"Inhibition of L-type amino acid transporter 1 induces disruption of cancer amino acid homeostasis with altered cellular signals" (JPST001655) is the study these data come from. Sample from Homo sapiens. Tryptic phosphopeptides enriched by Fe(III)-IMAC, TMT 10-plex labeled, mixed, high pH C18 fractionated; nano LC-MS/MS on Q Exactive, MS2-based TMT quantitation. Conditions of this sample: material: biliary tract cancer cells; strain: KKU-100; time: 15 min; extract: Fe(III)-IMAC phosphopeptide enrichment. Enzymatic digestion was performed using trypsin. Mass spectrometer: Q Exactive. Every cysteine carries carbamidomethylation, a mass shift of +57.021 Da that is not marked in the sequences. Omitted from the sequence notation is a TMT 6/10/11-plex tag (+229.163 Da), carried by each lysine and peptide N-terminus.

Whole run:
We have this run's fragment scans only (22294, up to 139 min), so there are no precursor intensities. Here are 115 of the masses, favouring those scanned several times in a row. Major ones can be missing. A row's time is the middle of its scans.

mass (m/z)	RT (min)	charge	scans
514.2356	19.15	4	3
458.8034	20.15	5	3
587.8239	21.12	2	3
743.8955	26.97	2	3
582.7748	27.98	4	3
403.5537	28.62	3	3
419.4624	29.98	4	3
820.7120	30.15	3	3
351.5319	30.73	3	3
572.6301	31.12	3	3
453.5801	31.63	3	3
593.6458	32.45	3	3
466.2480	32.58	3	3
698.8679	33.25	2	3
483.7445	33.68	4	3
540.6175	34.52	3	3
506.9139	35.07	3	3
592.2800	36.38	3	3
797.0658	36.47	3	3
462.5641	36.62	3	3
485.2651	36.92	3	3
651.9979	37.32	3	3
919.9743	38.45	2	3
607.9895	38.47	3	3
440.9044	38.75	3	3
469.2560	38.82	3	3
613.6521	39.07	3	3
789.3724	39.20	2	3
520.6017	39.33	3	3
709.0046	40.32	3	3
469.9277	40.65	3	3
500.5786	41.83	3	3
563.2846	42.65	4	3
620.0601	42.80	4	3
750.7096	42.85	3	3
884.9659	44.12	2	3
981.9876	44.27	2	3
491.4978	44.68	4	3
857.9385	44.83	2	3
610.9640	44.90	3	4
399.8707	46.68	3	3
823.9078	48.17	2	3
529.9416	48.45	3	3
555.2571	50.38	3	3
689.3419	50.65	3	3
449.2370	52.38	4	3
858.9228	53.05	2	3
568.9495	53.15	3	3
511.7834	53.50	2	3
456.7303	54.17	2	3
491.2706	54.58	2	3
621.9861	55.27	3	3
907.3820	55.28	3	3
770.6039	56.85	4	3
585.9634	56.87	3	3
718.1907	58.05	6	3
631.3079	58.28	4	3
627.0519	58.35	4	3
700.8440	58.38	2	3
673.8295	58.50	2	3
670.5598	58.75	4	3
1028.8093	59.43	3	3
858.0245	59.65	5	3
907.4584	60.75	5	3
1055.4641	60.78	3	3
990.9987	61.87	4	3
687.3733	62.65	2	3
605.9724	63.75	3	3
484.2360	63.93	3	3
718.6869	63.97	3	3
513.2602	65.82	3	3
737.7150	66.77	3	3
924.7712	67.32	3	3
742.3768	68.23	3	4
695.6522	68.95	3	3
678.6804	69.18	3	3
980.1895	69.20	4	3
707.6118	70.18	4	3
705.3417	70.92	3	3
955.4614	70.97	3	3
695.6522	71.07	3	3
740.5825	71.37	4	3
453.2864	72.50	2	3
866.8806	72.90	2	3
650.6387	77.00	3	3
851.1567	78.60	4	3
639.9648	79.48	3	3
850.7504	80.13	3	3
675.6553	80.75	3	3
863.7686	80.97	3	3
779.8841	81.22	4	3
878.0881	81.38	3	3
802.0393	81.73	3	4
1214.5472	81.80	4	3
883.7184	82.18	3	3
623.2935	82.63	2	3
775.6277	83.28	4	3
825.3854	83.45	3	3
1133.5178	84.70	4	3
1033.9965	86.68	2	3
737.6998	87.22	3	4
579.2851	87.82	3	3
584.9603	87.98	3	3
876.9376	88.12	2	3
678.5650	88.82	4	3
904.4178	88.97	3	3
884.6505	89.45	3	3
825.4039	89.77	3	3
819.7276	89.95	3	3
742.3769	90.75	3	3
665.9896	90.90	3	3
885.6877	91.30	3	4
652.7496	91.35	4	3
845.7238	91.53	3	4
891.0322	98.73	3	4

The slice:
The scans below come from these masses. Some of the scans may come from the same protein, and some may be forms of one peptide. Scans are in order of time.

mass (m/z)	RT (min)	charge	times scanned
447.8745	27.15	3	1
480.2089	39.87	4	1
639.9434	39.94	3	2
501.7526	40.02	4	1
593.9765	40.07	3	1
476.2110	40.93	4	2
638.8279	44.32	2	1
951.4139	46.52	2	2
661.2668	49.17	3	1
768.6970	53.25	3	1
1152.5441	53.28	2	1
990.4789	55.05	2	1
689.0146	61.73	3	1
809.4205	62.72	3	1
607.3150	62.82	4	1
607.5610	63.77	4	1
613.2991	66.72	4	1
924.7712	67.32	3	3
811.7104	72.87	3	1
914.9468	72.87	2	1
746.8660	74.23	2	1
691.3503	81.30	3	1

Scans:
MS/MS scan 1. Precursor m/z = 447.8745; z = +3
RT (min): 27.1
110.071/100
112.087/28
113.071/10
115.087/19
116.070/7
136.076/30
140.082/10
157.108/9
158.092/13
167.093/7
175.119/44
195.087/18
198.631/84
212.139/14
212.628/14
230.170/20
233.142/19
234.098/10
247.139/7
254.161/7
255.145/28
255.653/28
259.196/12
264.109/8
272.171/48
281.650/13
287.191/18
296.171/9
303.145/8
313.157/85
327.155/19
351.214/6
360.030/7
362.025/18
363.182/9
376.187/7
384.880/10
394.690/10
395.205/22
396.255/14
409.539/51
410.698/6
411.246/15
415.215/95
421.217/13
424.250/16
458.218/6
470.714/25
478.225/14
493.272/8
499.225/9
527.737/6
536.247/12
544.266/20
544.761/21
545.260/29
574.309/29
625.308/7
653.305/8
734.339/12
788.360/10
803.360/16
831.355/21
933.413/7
Marked peaks: y1 +R at 175.119, y2 +P at 272.171, y4^2+ +YR at 296.171, y5^2+ +C at 376.187, b1 +G at 287.191, b2 +H at 424.250, b2^2+ at 212.628, y1-18 at 157.108, y1-17 at 158.092, y2-18 at 254.161, y2-17 at 255.145, y3-17 at 411.246, y4-17 at 574.309, y5-17 at 734.339, y6-98^2+ at 410.698, b3-98 at 493.272, b3-98^2+ at 247.139, b4-98 at 653.305, b4-98^2+ at 327.155, a1 at 259.196, a2 at 396.255, parent-98^3+ at 415.215, imm(H) at 110.071, imm(R-17) at 112.087, imm(Y) at 136.076, tag ion at 230.170
Ranked matches:
1. GHS[+79.9663]CYRPR (confidence 99%)
Protein: Small ribosomal subunit protein eS6 (RPS6, P62753)

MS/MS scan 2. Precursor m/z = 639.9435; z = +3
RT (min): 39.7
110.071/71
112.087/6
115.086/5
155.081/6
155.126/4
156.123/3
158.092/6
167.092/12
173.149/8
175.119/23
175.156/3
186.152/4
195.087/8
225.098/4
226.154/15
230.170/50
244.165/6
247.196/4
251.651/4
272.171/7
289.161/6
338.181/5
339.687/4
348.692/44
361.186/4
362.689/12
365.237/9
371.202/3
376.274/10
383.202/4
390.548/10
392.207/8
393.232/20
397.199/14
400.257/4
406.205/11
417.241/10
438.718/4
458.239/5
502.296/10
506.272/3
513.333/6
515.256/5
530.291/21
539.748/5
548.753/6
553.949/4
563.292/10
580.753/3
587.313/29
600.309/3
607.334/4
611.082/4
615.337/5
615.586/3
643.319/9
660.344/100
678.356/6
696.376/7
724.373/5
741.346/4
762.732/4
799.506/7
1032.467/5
Marked peaks: y1 +R at 175.119, y2 +Y at 338.181, b1 +Y at 393.232, b2 +H at 530.291, b3 +G at 587.313, b4 +H at 724.373, b4^2+ at 362.689, b5^2+ +S at 406.205, b8^2+ +M[+15.9949]SD at 580.753, y1-17 at 158.092, y4-98 at 506.272, y5-98 at 563.292, y6-98 at 660.344, b5-18^2+ at 397.199, a1 at 365.237, a2 at 502.296, a4 at 696.376, int. PG at 155.081, int. HG-28 at 167.092, int. HG at 195.087, int. HS at 225.098, imm(H) at 110.071, imm(R-17) at 112.087, tag ion at 230.170
Ranked matches:
1. YHGHSM[+15.9949]SDPGVS[+79.9663]YR (confidence 98%)
Protein: Pyruvate dehydrogenase E1 component subunit alpha, somatic form, mitochondrial (PDHA1, P08559) (or a close relative)

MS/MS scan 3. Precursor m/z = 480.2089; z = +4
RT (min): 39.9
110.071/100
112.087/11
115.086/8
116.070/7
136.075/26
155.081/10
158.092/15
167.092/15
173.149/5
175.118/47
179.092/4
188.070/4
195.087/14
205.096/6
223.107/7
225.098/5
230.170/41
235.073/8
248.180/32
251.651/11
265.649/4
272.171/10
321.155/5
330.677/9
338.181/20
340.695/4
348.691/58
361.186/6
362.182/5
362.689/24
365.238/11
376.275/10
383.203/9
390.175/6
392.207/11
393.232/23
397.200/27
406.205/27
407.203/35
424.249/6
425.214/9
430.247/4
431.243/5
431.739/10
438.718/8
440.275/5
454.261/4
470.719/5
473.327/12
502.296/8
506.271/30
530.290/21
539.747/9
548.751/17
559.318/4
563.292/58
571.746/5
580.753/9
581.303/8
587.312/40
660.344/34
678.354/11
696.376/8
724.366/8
The same neutral mass as scan 2, at another charge and at about the same time. Shared peaks include scan 2's b2, b3, b4, b4^2+, b5^2+, b8^2+, y1 and y2.
Marked peaks: y1 +R at 175.118, y2 +Y at 338.181, b1 +Y at 393.232, b2 +H at 530.290, b2^2+ at 265.649, b3 +G at 587.312, b4 +H at 724.366, b4^2+ at 362.689, b5^2+ +S at 406.205, b8^2+ +M[+15.9949]SD at 580.753, y1-17 at 158.092, y2-17 at 321.155, y3-98 at 407.203, y4-98 at 506.271, y5-98 at 563.292, y6-98 at 660.344, y6-98^2+ at 330.677, b5-18^2+ at 397.200, b6-18^2+ at 470.719, b8-18^2+ at 571.746, a1 at 365.238, a2 at 502.296, a3 at 559.318, a4 at 696.376, int. PG at 155.081, int. HG-28 at 167.092, int. HG at 195.087, int. HS at 225.098, int. SM[+15.9949] at 235.073, imm(H) at 110.071, imm(R-17) at 112.087, imm(Y) at 136.075, tag ion at 230.170
Ranked matches:
1. YHGHSM[+15.9949]SDPGVS[+79.9663]YR (confidence 90%)
2. YHGHSM[+15.9949]S[+79.9663]DPGVSYR (confidence 5%)
Protein: Pyruvate dehydrogenase E1 component subunit alpha, somatic form, mitochondrial (PDHA1, P08559) (or a close relative)

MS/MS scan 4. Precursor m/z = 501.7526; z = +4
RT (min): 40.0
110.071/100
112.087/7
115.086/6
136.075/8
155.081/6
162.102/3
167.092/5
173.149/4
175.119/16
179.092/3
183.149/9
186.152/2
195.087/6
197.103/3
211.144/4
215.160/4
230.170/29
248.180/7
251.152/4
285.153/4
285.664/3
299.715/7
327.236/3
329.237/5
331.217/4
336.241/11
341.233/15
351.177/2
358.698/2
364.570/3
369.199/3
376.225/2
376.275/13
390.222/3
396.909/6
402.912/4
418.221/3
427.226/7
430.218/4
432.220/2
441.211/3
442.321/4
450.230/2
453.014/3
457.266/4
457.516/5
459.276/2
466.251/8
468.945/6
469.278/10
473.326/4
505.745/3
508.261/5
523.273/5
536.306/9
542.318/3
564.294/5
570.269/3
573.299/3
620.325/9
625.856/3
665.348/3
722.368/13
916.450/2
Marked peaks: y1 +R at 175.119, y3 +GH at 369.199, y4 +P at 466.251, y5 +G at 523.273, y6 +P at 620.325, b1 +V at 329.237, b2 +L at 442.321, b3^2+ +R at 299.715, b4^2+ +T[+79.9663] at 390.222, y11-98^2+ at 564.294, b4-98^2+ at 341.233, b7-18^2+ at 536.306, int. PG at 155.081, int. GH-28 at 167.092, int. GH at 195.087, imm(H) at 110.071, imm(R-17) at 112.087, tag ion at 230.170
Ranked matches:
1. VLRT[+79.9663]PGRQS[+79.9663]PGPGHR (confidence 99%)
Protein: Axin-1 (AXIN1, O15169)

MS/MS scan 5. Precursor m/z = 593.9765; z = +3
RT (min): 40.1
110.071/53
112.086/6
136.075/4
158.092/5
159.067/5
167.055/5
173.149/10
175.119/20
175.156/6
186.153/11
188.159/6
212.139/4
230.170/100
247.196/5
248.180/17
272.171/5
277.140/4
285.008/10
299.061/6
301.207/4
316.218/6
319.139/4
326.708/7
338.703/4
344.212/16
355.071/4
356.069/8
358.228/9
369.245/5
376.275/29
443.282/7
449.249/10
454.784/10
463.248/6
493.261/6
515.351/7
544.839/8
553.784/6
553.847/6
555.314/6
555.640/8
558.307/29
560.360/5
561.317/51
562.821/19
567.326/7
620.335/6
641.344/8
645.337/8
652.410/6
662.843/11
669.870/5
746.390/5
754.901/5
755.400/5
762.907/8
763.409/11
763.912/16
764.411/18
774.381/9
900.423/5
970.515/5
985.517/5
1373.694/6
Marked peaks: y1 +K at 376.275, b1 +N at 344.212, b2 +V at 443.282, b3 +D at 558.307, b4 +S at 645.337, b5 +E at 774.381, y2-17 at 515.351, y3-17 at 652.410, y3-17^2+ at 326.708, y6-98^2+ at 454.784, y8-98^2+ at 562.821, y9-98^2+ at 620.335, y10-98^2+ at 669.870, b7-98 at 900.423, a1 at 316.218, a5 at 746.390, parent-98^3+ at 561.317, imm(H) at 110.071, imm(R-17) at 112.086, tag ion at 230.170
Ranked matches:
1. NVDSEGS[+79.9663]LHRK (confidence 99%)
Protein: Pleckstrin homology domain-containing family H member 1 (PLEKHH1, Q9ULM0)

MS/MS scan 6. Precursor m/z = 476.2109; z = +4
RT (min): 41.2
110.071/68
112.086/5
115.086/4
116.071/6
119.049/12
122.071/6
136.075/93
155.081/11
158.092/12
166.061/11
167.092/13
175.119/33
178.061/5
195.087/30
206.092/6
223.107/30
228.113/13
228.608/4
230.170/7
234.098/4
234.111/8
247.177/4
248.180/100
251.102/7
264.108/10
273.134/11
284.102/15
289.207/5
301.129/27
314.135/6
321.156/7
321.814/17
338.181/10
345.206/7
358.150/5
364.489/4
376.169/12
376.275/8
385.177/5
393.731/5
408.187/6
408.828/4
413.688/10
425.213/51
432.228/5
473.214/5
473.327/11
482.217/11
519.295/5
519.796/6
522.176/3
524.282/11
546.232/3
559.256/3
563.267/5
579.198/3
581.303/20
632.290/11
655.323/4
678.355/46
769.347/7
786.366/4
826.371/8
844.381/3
Marked peaks: y1 +R at 175.119, y2 +Y at 338.181, y3 +S at 425.213, y4 +V at 524.282, y5 +G at 581.303, y6 +P at 678.355, b8^3+ at 408.828, y1-17 at 158.092, y2-17 at 321.156, y3-17 at 408.187, int. PG at 155.081, int. HG-28 at 167.092, int. HG at 195.087, int. SY-28 at 223.107, int. SY at 251.102, imm(H) at 110.071, imm(R-17) at 112.086, imm(Y) at 136.075, tag ion at 230.170
Ranked matches:
1. Y[+79.9663]HGHSMSDPGVSYR (confidence 45%)
2. YHGHS[+79.9663]MSDPGVSYR (confidence 25%)
3. YHGHSMS[+79.9663]DPGVSYR (confidence 20%)
Protein: Pyruvate dehydrogenase E1 component subunit alpha, somatic form, mitochondrial (PDHA1, P08559) (or a close relative)

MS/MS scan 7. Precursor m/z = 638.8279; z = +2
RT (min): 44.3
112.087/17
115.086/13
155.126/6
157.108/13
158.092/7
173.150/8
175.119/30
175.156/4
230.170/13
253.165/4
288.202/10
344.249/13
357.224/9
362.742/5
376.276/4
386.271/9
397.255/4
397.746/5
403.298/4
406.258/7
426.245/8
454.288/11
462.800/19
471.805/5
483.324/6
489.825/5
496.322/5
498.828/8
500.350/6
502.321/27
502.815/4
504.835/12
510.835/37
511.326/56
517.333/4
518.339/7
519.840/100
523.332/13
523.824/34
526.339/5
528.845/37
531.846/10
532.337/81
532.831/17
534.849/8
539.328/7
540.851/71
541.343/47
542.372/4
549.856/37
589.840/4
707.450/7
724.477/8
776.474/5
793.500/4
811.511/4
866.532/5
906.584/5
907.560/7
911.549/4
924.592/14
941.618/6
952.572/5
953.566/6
Marked peaks: y1 +R at 175.119, y2 +L at 288.202, b1 +R at 386.271, b2 +R at 542.372, y1-18 at 157.108, y1-17 at 158.092, y3-98 at 357.224, b4-98 at 724.477, b4-98^2+ at 362.742, parent-98^2+ at 589.840, imm(R-17) at 112.087, tag ion at 230.170
Ranked matches:
1. RRLS[+79.9663]S[+79.9663]LR (confidence 90%)
Protein: Small ribosomal subunit protein eS6 (RPS6, P62753)

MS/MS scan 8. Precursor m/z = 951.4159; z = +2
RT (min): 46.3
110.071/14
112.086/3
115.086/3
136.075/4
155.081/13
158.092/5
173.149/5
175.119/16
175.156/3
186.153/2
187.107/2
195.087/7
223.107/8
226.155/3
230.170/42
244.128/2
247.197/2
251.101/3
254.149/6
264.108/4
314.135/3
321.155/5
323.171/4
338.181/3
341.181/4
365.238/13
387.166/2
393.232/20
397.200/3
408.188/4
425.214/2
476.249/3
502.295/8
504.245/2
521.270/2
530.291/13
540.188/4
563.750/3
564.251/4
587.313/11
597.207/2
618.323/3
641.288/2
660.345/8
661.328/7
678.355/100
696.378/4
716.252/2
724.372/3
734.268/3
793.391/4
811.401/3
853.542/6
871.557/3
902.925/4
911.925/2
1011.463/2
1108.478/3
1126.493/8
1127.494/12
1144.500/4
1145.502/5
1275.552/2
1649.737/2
Compared with scan 3, the neutral mass is about 15.99 Da lighter. The peaks in common include that scan's b1, b2, b3, b4, y1 and y2.
Marked peaks: y1 +R at 175.119, y2 +Y at 338.181, y3 +S at 425.214, y6 +PGV at 678.355, b1 +Y at 393.232, b2 +H at 530.291, b3 +G at 587.313, b4 +H at 724.372, b5 +S at 811.401, y1-17 at 158.092, y2-17 at 321.155, y3-17 at 408.188, y6-18 at 660.345, y6-17 at 661.328, b7-98 at 1011.463, b8-98 at 1126.493, b8-98^2+ at 563.750, a1 at 365.238, a2 at 502.295, a4 at 696.378, int. PG at 155.081, int. VS at 187.107, int. HG at 195.087, int. SY-28 at 223.107, int. GVS at 244.128, int. SY at 251.101, int. PGV at 254.149, int. PGVS at 341.181, int. PGVSY at 504.245, imm(H) at 110.071, imm(R-17) at 112.086, imm(Y) at 136.075, tag ion at 230.170
Ranked matches:
1. YHGHSMS[+79.9663]DPGVSYR (confidence 95%)
2. YHGHS[+79.9663]MSDPGVSYR (confidence 5%)
Protein: Pyruvate dehydrogenase E1 component subunit alpha, somatic form, mitochondrial (PDHA1, P08559) (or a close relative)

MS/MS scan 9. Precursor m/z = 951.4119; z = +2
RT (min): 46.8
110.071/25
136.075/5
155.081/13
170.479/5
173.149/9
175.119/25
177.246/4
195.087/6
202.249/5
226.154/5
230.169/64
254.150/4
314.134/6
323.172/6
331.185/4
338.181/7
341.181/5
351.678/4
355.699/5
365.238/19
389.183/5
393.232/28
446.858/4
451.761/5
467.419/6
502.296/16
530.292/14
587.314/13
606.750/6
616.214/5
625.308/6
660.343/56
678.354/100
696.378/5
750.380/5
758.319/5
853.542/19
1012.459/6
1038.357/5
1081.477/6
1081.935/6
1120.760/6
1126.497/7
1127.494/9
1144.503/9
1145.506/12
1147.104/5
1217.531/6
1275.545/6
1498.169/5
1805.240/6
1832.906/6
The same precursor as scan 8. A modification may sit on another residue here, which would move the fragments between the two sites. Shared peaks include that scan's b1, b2, b3, y1 and y2.
Marked peaks: y1 +R at 175.119, y2 +Y at 338.181, y6 at 758.319, b1 +Y at 393.232, b2 +H at 530.292, b3 +G at 587.314, b8 at 1144.503, y6-98 at 660.343, y11-98 at 1217.531, b8-18 at 1126.497, a1 at 365.238, a2 at 502.296, int. PGV at 254.150, imm(H) at 110.071, imm(Y) at 136.075, tag ion at 230.169, b8-18 isotope at 1127.494, b8 isotope at 1145.506
Ranked matches:
1. YHGHSMSDPGVS[+79.9663]YR (confidence 65%)
2. YHGHSMS[+79.9663]DPGVSYR (confidence 10%)
3. YHGHS[+79.9663]MSDPGVSYR (confidence 10%)
Protein: Pyruvate dehydrogenase E1 component subunit alpha, somatic form, mitochondrial (PDHA1, P08559) (or a close relative)

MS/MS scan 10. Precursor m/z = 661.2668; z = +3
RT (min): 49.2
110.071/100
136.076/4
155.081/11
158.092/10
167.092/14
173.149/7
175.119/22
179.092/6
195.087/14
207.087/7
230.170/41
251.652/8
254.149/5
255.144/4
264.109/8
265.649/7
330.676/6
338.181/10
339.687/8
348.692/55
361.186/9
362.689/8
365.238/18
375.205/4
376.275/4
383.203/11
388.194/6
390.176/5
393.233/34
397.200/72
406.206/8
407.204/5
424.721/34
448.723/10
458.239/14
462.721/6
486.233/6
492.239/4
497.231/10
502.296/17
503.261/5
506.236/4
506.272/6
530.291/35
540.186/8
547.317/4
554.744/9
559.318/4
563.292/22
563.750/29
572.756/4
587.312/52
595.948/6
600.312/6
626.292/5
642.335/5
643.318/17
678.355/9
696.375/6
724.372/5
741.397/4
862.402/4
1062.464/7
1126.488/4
Against scan 8, this peptide measures about 79.96 Da heavier. Recurring here: scan 8's b1, b2, b3, b4, y1 and y2.
Marked peaks: y1 +R at 175.119, y2 +Y at 338.181, b1 +Y at 393.233, b2 +H at 530.291, b2^2+ at 265.649, b3 +G at 587.312, b4 +H at 724.372, b4^2+ at 362.689, y1-17 at 158.092, y3-98 at 407.204, y4-98 at 506.272, y5-98 at 563.292, y6-98^2+ at 330.676, y7-98^2+ at 388.194, y8-98 at 862.402, b5-98^2+ at 397.200, b6-98^2+ at 462.721, b7-98^2+ at 506.236, b8-98 at 1126.488, b8-98^2+ at 563.750, a1 at 365.238, a2 at 502.296, a3 at 559.318, a4 at 696.375, int. PG at 155.081, int. HG-28 at 167.092, int. HG at 195.087, int. PGV at 254.149, imm(H) at 110.071, imm(Y) at 136.076, tag ion at 230.170
Ranked matches:
1. YHGHS[+79.9663]MSDPGVS[+79.9663]YR (confidence 98%)
Protein: Pyruvate dehydrogenase E1 component subunit alpha, somatic form, mitochondrial (PDHA1, P08559) (or a close relative)

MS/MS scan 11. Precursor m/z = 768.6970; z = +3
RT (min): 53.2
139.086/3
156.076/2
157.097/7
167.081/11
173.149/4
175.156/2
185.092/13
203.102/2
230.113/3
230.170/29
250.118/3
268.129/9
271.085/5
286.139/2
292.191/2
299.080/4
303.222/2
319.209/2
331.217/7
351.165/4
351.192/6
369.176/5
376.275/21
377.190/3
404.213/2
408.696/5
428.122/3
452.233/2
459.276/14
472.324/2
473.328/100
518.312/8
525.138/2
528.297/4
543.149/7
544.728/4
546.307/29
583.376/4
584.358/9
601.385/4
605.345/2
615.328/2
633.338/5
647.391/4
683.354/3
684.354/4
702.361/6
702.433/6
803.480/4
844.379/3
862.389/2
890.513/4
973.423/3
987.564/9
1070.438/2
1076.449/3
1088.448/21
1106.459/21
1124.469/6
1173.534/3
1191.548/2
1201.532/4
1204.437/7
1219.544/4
Marked peaks: y1 +K at 376.275, y2 +P at 473.328, y3 +Q at 601.385, y4 +T at 702.433, y5 +T at 803.480, y6 +S at 890.513, y7 +P at 987.564, b1 +T at 331.217, b2 +Q at 459.276, b3 +S at 546.307, b4 +S at 633.338, b8 at 1204.437, y3-18 at 583.376, y3-17 at 584.358, b3-18 at 528.297, b4-18 at 615.328, b5-98 at 702.361, b6-98 at 862.389, b8-98 at 1106.459, b9-98 at 1219.544, a1 at 303.222, a3 at 518.312, a4 at 605.345, int. PS-28 at 157.097, int. PS-18 at 167.081, int. PS at 185.092, int. TT at 203.102, int. TQ at 230.113, int. PST-18 at 268.129, int. PST at 286.139, tag ion at 230.170
Ranked matches:
1. TQSSS[+79.9663]CEDLPSTTQPK (confidence 95%)
Protein: a variant or close relative of Peripheral plasma membrane protein CASK (CASK, O14936)

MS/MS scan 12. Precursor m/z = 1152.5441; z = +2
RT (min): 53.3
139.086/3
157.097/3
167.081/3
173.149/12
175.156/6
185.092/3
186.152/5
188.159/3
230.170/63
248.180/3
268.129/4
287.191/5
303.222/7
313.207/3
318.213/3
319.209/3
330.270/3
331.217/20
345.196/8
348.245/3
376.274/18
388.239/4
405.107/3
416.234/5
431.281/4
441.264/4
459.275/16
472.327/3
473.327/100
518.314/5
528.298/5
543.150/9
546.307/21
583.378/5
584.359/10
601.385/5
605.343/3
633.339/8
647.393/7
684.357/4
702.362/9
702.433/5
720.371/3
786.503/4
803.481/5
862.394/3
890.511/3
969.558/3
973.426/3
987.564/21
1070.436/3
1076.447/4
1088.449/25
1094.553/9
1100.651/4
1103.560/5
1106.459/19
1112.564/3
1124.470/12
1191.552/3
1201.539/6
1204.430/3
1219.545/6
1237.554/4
Same neutral mass as scan 11, in a different charge state and at about the same time. Shared peaks include scan 11's b8, y1, y2, y3, y4, y5, y6 and y7.
Marked peaks: y1 +K at 376.274, y2 +P at 473.327, y3 +Q at 601.385, y4 +T at 702.433, y5 +T at 803.481, y6 +S at 890.511, y7 +P at 987.564, y8 +L at 1100.651, b1 +T at 331.217, b2 +Q at 459.275, b3 +S at 546.307, b4 +S at 633.339, b8 at 1204.430, y3-18 at 583.378, y3-17 at 584.359, y7-18 at 969.558, b2-18 at 441.264, b3-18 at 528.298, b5-98 at 702.362, b6-98 at 862.394, b8-98 at 1106.459, b9-98 at 1219.545, a1 at 303.222, a2 at 431.281, a3 at 518.314, a4 at 605.343, parent-98^2+ at 1103.560, int. PS-28 at 157.097, int. PS-18 at 167.081, int. PS at 185.092, int. CED at 405.107, tag ion at 230.170
Ranked matches:
1. TQSSS[+79.9663]CEDLPSTTQPK (confidence 95%)
Protein: a variant or close relative of Peripheral plasma membrane protein CASK (CASK, O14936)

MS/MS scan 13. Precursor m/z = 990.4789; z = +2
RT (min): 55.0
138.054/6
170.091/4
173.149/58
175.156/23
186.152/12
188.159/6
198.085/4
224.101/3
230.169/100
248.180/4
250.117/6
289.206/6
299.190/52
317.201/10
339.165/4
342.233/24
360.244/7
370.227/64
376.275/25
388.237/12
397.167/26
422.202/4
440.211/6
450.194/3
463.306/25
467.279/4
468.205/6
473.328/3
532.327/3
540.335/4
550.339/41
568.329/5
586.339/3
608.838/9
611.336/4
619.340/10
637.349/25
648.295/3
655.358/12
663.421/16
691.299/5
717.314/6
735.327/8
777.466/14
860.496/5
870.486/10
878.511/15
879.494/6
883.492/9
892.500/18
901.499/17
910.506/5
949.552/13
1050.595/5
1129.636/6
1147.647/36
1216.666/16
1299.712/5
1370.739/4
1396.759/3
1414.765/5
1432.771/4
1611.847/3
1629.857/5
Marked peaks: y1 +K at 376.275, y2 +S at 463.306, y3 +S at 550.339, y4 +I at 663.421, y5 +N at 777.466, y6 +T at 878.511, y7 +A at 949.552, y8 +T at 1050.595, y9 +P at 1147.647, b1 +S[+79.9663] at 397.167, b2 +A at 468.205, y3-18 at 532.327, y6-18 at 860.496, y9-18 at 1129.636, y10-98 at 1216.666, y10-98^2+ at 608.838, y12-98 at 1414.765, b2-98 at 370.227, b2-18 at 450.194, b3-98 at 467.279, b4-98 at 568.329, b4-18 at 648.295, b5-98 at 735.327, a2 at 440.211, tag ion at 230.169
Ranked matches:
1. S[+79.9663]APTS[+79.9663]PTATNISSK (confidence 99%)
Protein: Inactive tyrosine-protein kinase PEAK1 (PEAK1, Q9H792)

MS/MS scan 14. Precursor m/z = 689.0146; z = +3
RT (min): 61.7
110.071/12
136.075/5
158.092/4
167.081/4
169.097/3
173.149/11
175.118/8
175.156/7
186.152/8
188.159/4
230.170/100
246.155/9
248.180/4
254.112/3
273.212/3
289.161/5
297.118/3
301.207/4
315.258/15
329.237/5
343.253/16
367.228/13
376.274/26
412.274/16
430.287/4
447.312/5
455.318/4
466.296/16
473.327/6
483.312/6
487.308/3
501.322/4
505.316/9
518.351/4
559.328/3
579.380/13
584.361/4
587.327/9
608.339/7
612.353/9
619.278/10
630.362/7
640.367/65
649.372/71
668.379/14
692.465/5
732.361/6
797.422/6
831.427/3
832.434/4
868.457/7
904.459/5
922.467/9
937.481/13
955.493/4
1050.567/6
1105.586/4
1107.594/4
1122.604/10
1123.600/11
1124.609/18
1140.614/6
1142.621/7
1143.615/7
Marked peaks: y1 +R at 175.118, y3 +GG at 289.161, y6 +SNE at 619.278, y7 +I at 732.361, y8 +V at 831.427, b1 +H at 367.228, b2 +V at 466.296, b3 +I at 579.380, b4 +L at 692.465, y1-17 at 158.092, imm(H) at 110.071, tag ion at 230.170, y8 isotope at 832.434
Ranked matches:
1. HVILSGST[+79.9663]EVISNEGGR as its M+1 isotope (confidence 30%)
2. HVILS[+79.9663]GSTEVISNEGGR as its M+1 isotope (confidence 30%)
3. HVILSGS[+79.9663]TEVISNEGGR as its M+1 isotope (confidence 30%)
Protein: Inactive tyrosine-protein kinase PEAK1 (PEAK1, Q9H792)

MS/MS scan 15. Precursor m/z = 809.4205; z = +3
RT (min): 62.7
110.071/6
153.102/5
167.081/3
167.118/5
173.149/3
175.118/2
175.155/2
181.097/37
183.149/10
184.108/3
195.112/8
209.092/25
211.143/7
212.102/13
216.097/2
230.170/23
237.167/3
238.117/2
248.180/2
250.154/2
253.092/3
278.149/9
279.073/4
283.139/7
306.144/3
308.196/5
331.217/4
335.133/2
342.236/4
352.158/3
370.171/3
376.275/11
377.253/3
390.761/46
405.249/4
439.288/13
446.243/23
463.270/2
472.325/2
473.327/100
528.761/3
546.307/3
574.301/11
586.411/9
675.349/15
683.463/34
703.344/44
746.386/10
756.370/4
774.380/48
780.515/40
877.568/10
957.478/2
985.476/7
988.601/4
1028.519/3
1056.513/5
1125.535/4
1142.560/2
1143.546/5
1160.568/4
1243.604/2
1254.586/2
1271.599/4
Marked peaks: y1 +K at 376.275, y2 +P at 473.327, y2^2+ at 237.167, y3 +L at 586.411, y4 +P at 683.463, y4^2+ at 342.236, y5 +P at 780.515, y5^2+ at 390.761, y6 +P at 877.568, y6^2+ at 439.288, b1 +T at 331.217, b2 +D at 446.243, b3 +Q at 574.301, b4 +E at 703.344, b5 +A at 774.380, b7 +PN at 985.476, b8 +A at 1056.513, b9 +S at 1143.546, b10 +Q at 1271.599, b5-18 at 756.370, b9-18 at 1125.535, b10-17 at 1254.586, a3 at 546.307, a4 at 675.349, a5 at 746.386, a7 at 957.478, a8 at 1028.519, a10 at 1243.604, int. PP-28 at 167.118, int. PL-28 at 183.149, int. PN-28 at 184.108, int. PP at 195.112, int. PL at 211.143, int. PN at 212.102, int. SQ at 216.097, int. PT[+79.9663] at 279.073, int. APN at 283.139, int. PPL at 308.196, int. PNAS at 370.171, int. PPPL at 405.249, tag ion at 230.170
Ranked matches:
1. TDQEAPNASQPT[+79.9663]PPPLPK (confidence 99%)
Protein: Inactive tyrosine-protein kinase PEAK1 (PEAK1, Q9H792)

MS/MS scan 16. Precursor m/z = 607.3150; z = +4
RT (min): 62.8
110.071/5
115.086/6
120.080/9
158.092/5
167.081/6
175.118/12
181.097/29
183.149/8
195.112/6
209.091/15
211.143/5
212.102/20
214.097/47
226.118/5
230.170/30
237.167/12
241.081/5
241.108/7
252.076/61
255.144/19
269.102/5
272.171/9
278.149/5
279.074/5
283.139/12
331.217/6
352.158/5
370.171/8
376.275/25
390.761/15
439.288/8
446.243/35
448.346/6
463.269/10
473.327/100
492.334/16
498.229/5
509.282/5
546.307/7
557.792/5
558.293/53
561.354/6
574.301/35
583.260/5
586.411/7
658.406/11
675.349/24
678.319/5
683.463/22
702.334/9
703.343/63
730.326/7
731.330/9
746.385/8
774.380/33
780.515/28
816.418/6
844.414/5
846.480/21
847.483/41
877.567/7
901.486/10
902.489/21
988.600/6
Marked peaks: y1 +K at 376.275, y2 +P at 473.327, y2^2+ at 237.167, y3 +L at 586.411, y4 +P at 683.463, y5 +P at 780.515, y5^2+ at 390.761, y6 +P at 877.567, y6^2+ at 439.288, b1 +T at 331.217, b2 +D at 446.243, b3 +Q at 574.301, b4 +E at 703.343, b5 +A at 774.380, a3 at 546.307, a4 at 675.349, a5 at 746.385, int. APN at 283.139, tag ion at 230.170
Ranked matches:
1. TDQEAPNAS[+79.9663]QPTPPPLPK (confidence 50%)
2. TDQEAPNASQPT[+79.9663]PPPLPK (confidence 50%)
Protein: Inactive tyrosine-protein kinase PEAK1 (PEAK1, Q9H792)

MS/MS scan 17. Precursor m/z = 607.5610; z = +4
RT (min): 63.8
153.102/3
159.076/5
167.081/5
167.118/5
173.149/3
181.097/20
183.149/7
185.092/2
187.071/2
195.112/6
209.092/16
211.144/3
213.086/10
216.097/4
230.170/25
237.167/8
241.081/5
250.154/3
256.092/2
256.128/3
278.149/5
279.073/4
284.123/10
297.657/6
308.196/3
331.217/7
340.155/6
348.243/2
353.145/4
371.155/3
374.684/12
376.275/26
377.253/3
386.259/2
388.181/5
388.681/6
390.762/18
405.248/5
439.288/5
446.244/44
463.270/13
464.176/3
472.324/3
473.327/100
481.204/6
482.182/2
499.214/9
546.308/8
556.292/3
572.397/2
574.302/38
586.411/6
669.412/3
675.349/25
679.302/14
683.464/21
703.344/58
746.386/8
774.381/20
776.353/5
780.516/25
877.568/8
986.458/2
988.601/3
Relative to scan 15, this peptide measures about 0.98 Da heavier. Recurring here: that scan's y2, y2^2+, y3, y4, y5, y5^2+, y6 and y6^2+. Shifted by that mass: that scan's b7 to 986.458.
Marked peaks: y1 +K at 376.275, y2 +P at 473.327, y2^2+ at 237.167, y3 +L at 586.411, y4 +P at 683.464, y5 +P at 780.516, y5^2+ at 390.762, y6 +P at 877.568, y6^2+ at 439.288, b1 +T at 331.217, b2 +D at 446.244, b3 +Q at 574.302, b4 +E at 703.344, b5 +A at 774.381, b7 +PN[+0.9840] at 986.458, b3-18 at 556.292, a3 at 546.308, a4 at 675.349, a5 at 746.386, int. N[+0.9840]A-28 at 159.076, int. PP-28 at 167.118, int. PL-28 at 183.149, int. PN[+0.9840]-28 at 185.092, int. N[+0.9840]A at 187.071, int. PP at 195.112, int. PL at 211.144, int. PN[+0.9840] at 213.086, int. APN[+0.9840] at 284.123, int. PPL at 308.196, int. PPPL at 405.248, tag ion at 230.170
Ranked matches:
1. TDQEAPN[+0.9840]AS[+79.9663]QPTPPPLPK (confidence 70%)
2. TDQEAPNASQPT[+79.9663]PPPLPK as its M+1 isotope (confidence 5%)
3. TDQEAPNAS[+79.9663]QPTPPPLPK as its M+1 isotope (confidence 5%)
Protein: Inactive tyrosine-protein kinase PEAK1 (PEAK1, Q9H792)

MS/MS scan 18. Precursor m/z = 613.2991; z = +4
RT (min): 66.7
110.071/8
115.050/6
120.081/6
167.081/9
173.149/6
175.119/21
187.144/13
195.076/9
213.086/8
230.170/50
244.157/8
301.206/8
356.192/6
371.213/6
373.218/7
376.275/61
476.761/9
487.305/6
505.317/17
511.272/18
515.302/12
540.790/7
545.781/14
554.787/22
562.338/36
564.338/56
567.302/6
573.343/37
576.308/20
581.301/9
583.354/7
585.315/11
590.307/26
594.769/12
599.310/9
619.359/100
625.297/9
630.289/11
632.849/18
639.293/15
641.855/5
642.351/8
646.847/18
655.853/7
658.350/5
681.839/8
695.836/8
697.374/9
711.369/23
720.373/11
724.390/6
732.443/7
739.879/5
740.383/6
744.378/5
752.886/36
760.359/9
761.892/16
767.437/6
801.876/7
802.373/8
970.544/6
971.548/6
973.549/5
Marked peaks: y1 +K at 376.275, y2 +E at 505.317, y3 +G at 562.338, y4 +G at 619.359, y5 +L at 732.443, b1 +A at 301.206, y2-18 at 487.305, y2-18^2+ at 244.157, b4-98 at 585.315, b5-98^2+ at 371.213, b7-98^2+ at 476.761, b10-98^2+ at 639.293, b11-98^2+ at 695.836, b12-98^2+ at 760.359, tag ion at 230.170
Ranked matches:
1. AS[+79.9663]QSRPNSS[+79.9663]ALETLGGEK (confidence 25%)
2. AS[+79.9663]QSRPNS[+79.9663]SALETLGGEK (confidence 20%)
3. ASQS[+79.9663]RPNSS[+79.9663]ALETLGGEK (confidence 20%)
4. ASQS[+79.9663]RPNS[+79.9663]SALETLGGEK (confidence 20%)
Protein: Serine/threonine-protein kinase 10 (STK10, O94804)

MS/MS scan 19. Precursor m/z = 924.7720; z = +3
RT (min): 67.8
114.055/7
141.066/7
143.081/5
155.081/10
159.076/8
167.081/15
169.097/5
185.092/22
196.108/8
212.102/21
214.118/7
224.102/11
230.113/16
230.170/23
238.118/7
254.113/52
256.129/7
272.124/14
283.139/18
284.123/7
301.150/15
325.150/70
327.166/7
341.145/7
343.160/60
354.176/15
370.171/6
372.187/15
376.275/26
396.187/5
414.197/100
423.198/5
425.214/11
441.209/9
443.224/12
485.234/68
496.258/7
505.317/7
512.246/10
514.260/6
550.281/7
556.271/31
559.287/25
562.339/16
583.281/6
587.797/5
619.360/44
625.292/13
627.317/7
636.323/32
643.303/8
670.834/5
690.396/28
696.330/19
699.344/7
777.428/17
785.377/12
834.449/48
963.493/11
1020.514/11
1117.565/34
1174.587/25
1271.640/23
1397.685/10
Marked peaks: none made
Ranked matches: unknown

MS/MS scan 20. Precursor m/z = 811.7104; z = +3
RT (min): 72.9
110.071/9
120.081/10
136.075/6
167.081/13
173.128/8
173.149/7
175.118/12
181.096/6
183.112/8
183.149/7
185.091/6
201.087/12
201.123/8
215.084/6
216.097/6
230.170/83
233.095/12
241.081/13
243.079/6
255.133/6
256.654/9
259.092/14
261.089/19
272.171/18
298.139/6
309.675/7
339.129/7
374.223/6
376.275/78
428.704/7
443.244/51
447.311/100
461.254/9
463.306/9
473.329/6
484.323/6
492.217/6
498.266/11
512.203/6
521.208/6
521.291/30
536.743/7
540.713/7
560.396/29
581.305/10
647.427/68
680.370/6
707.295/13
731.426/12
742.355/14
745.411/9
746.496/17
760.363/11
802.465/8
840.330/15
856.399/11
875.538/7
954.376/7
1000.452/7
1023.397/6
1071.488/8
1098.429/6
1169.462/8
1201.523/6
Marked peaks: y1 +K at 376.275, y2 +A at 447.311, y3 +L at 560.396, y4 +S at 647.427, y5 +V at 746.496, y6 +E at 875.538, b2 +SG at 374.223, b6 at 840.330, b7 +N at 954.376, b9 +SG at 1098.429, b10 +A at 1169.462, b3-98 at 443.244, b5-18 at 707.295, b6-98 at 742.355, b7-98 at 856.399, b8-18 at 1023.397, b9-98 at 1000.452, b10-98 at 1071.488, int. PS-18 at 167.081, int. SL-28 at 173.128, int. SL-18 at 183.112, int. PS at 185.091, int. AE at 201.087, int. SL at 201.123, int. SGA at 216.097, int. EM-28 at 233.095, int. EE-18 at 241.081, int. EM-18 at 243.079, int. EE at 259.092, int. EM at 261.089, tag ion at 230.170
Ranked matches:
1. SGS[+79.9663]PSDNSGAEEMEVSLAK (confidence 90%)
2. SGSPS[+79.9663]DNSGAEEMEVSLAK (confidence 10%)
Protein: RAC-alpha serine/threonine-protein kinase (AKT1, P31749)

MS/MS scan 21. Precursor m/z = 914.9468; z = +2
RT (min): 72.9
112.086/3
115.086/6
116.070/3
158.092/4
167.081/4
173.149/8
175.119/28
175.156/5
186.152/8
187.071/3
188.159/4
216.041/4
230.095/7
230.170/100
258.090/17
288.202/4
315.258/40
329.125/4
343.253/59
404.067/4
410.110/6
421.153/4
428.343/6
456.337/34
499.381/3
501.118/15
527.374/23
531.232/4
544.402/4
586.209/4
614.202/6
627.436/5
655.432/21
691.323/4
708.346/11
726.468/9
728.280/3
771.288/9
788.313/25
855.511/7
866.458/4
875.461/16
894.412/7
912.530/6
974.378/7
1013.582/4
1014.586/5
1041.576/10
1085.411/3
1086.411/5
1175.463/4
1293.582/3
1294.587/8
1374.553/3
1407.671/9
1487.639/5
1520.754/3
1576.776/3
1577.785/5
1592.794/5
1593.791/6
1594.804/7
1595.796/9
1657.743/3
Marked peaks: y1 +R at 175.119, y2 +I at 288.202, y3 +Y[+79.9663] at 531.232, y5 +PC at 788.313, y7 +GE at 974.378, b1 +L at 343.253, b2 +L at 456.337, b3 +A at 527.374, b4 +Q at 655.432, b5 +A at 726.468, b6 +E at 855.511, b7 +G at 912.530, b8 +E at 1041.576, y1-17 at 158.092, y5-17 at 771.288, y8-18 at 1085.411, a1 at 315.258, a2 at 428.343, a3 at 499.381, a4 at 627.436, a8 at 1013.582, int. EG at 187.071, int. PC-28 at 230.095, int. PC at 258.090, int. CY[+79.9663] at 404.067, int. PCY[+79.9663] at 501.118, int. PCY[+79.9663]I at 614.202, imm(R-17) at 112.086, imm(Y(ph)) at 216.041, tag ion at 230.170
Ranked matches:
1. LLAQAEGEPCY[+79.9663]IR (confidence 99%)
Protein: Non-receptor tyrosine-protein kinase TYK2 (TYK2, P29597)

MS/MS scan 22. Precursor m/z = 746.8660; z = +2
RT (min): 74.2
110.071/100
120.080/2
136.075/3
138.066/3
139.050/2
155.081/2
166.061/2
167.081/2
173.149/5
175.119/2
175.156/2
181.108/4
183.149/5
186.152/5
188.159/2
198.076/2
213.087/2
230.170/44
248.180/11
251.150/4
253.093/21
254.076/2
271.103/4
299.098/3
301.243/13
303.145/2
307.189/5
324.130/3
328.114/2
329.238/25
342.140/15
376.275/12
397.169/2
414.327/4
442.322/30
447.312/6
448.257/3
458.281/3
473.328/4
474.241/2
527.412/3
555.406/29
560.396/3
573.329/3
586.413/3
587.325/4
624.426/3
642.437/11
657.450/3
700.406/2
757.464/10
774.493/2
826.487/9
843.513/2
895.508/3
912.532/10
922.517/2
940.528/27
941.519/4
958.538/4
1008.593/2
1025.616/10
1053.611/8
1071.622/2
Marked peaks: y3 +HDA at 342.140, b1 +V at 329.238, b2 +L at 442.322, b3 +L at 555.406, b4 +S at 642.437, b5 +D at 757.464, y3-18 at 324.130, b4-18 at 624.426, b6-98 at 826.487, b7-98 at 940.528, b8-98 at 1053.611, a1 at 301.243, a2 at 414.327, a3 at 527.412, int. LH at 251.150, int. HD at 253.093, imm(H) at 110.071, tag ion at 230.170
Ranked matches:
1. VLLSDS[+79.9663]NLHDA (confidence 99%)
Protein: Anamorsin (CIAPIN1, Q6FI81)

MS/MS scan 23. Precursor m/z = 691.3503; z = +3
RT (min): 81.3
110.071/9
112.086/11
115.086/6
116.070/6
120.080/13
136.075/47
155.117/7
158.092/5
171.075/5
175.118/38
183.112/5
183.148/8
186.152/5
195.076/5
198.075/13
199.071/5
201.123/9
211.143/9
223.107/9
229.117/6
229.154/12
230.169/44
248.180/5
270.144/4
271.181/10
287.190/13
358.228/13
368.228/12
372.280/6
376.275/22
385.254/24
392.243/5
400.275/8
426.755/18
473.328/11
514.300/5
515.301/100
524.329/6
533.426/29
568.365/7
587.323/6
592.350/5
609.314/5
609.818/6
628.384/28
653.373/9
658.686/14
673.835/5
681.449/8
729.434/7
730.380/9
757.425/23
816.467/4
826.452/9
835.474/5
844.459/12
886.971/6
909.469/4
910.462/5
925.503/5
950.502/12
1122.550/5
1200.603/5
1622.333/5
Marked peaks: y1 +R at 175.118, y3 +PL at 385.254, y4^2+ +R at 271.181, y6^2+ +LE at 392.243, b1 +G at 287.190, b2 +L at 400.275, b3 +D at 515.301, b4 +I at 628.384, b5 +E at 757.425, b6 +S at 844.459, b8 +YD at 1122.550, y1-17 at 158.092, y3-17 at 368.228, y4-17 at 524.329, y5-17 at 653.373, y7-98^2+ at 426.755, y10-98^2+ at 609.314, y11-98^2+ at 673.835, y12-98^2+ at 730.380, b6-18 at 826.452, a2 at 372.280, a5 at 729.434, a6 at 816.467, parent-98^3+ at 658.686, int. PL-28 at 183.148, int. LD-28 at 201.123, int. PL at 211.143, int. LD at 229.117, imm(R-17) at 112.086, imm(Y) at 136.075, tag ion at 230.169, y10-98^2+ isotope at 609.818
Ranked matches:
1. GLDIESYDS[+79.9663]LERPLR (confidence 99%)
Protein: Inactive tyrosine-protein kinase PEAK1 (PEAK1, Q9H792)

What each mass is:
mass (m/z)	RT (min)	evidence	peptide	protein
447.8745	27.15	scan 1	GHS[+79.9663]CYRPR	RPS6
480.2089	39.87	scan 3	YHGHSM[+15.9949]SDPGVS[+79.9663]YR (site uncertain)	PDHA1 (or a close relative)
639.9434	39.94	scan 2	YHGHSM[+15.9949]SDPGVS[+79.9663]YR	PDHA1 (or a close relative)
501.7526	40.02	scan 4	VLRT[+79.9663]PGRQS[+79.9663]PGPGHR	AXIN1
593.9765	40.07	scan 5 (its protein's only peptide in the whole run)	NVDSEGS[+79.9663]LHRK	PLEKHH1 (rests on one peptide)
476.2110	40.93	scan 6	Y[+79.9663]HGHSMSDPGVSYR (site uncertain)	PDHA1 (or a close relative)
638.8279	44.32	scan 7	RRLS[+79.9663]S[+79.9663]LR	RPS6
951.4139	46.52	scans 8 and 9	YHGHSMS[+79.9663]DPGVSYR (site uncertain)	PDHA1 (or a close relative)
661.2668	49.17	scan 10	YHGHS[+79.9663]MSDPGVS[+79.9663]YR	PDHA1 (or a close relative)
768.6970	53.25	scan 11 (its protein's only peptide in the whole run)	TQSSS[+79.9663]CEDLPSTTQPK	a variant or close relative of CASK (rests on one peptide)
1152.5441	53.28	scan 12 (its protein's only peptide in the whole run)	TQSSS[+79.9663]CEDLPSTTQPK	a variant or close relative of CASK (rests on one peptide)
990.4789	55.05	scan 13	S[+79.9663]APTS[+79.9663]PTATNISSK	PEAK1
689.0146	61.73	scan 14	HVILSGST[+79.9663]EVISNEGGR as its M+1 isotope (site uncertain)	PEAK1
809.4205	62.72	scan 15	TDQEAPNASQPT[+79.9663]PPPLPK	PEAK1
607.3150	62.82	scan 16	TDQEAPNAS[+79.9663]QPTPPPLPK (site uncertain)	PEAK1
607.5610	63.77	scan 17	TDQEAPN[+0.9840]AS[+79.9663]QPTPPPLPK (modification uncertain)	PEAK1
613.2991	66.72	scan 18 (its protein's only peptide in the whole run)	AS[+79.9663]QSRPNSS[+79.9663]ALETLGGEK (site uncertain)	STK10 (rests on one peptide)
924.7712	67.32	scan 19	unknown	-
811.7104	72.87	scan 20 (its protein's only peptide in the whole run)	SGS[+79.9663]PSDNSGAEEMEVSLAK (site uncertain)	AKT1 (rests on one peptide)
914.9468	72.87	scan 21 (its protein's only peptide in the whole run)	LLAQAEGEPCY[+79.9663]IR	TYK2 (rests on one peptide)
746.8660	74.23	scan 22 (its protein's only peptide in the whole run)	VLLSDS[+79.9663]NLHDA	CIAPIN1 (rests on one peptide)
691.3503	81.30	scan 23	GLDIESYDS[+79.9663]LERPLR	PEAK1

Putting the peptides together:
- Scans 1 and 7: 2 peptides of Small ribosomal subunit protein eS6 (RPS6, P62753). These scans cover residues 80-87 and 232-238 of its 249 residues.
- Scans 13, 14, 15, 16, 17 and 23: 4 peptides of Inactive tyrosine-protein kinase PEAK1 (PEAK1, Q9H792). These scans cover residues 208-224, 568-581, 1140-1157 and 1209-1223 of its 1746 residues.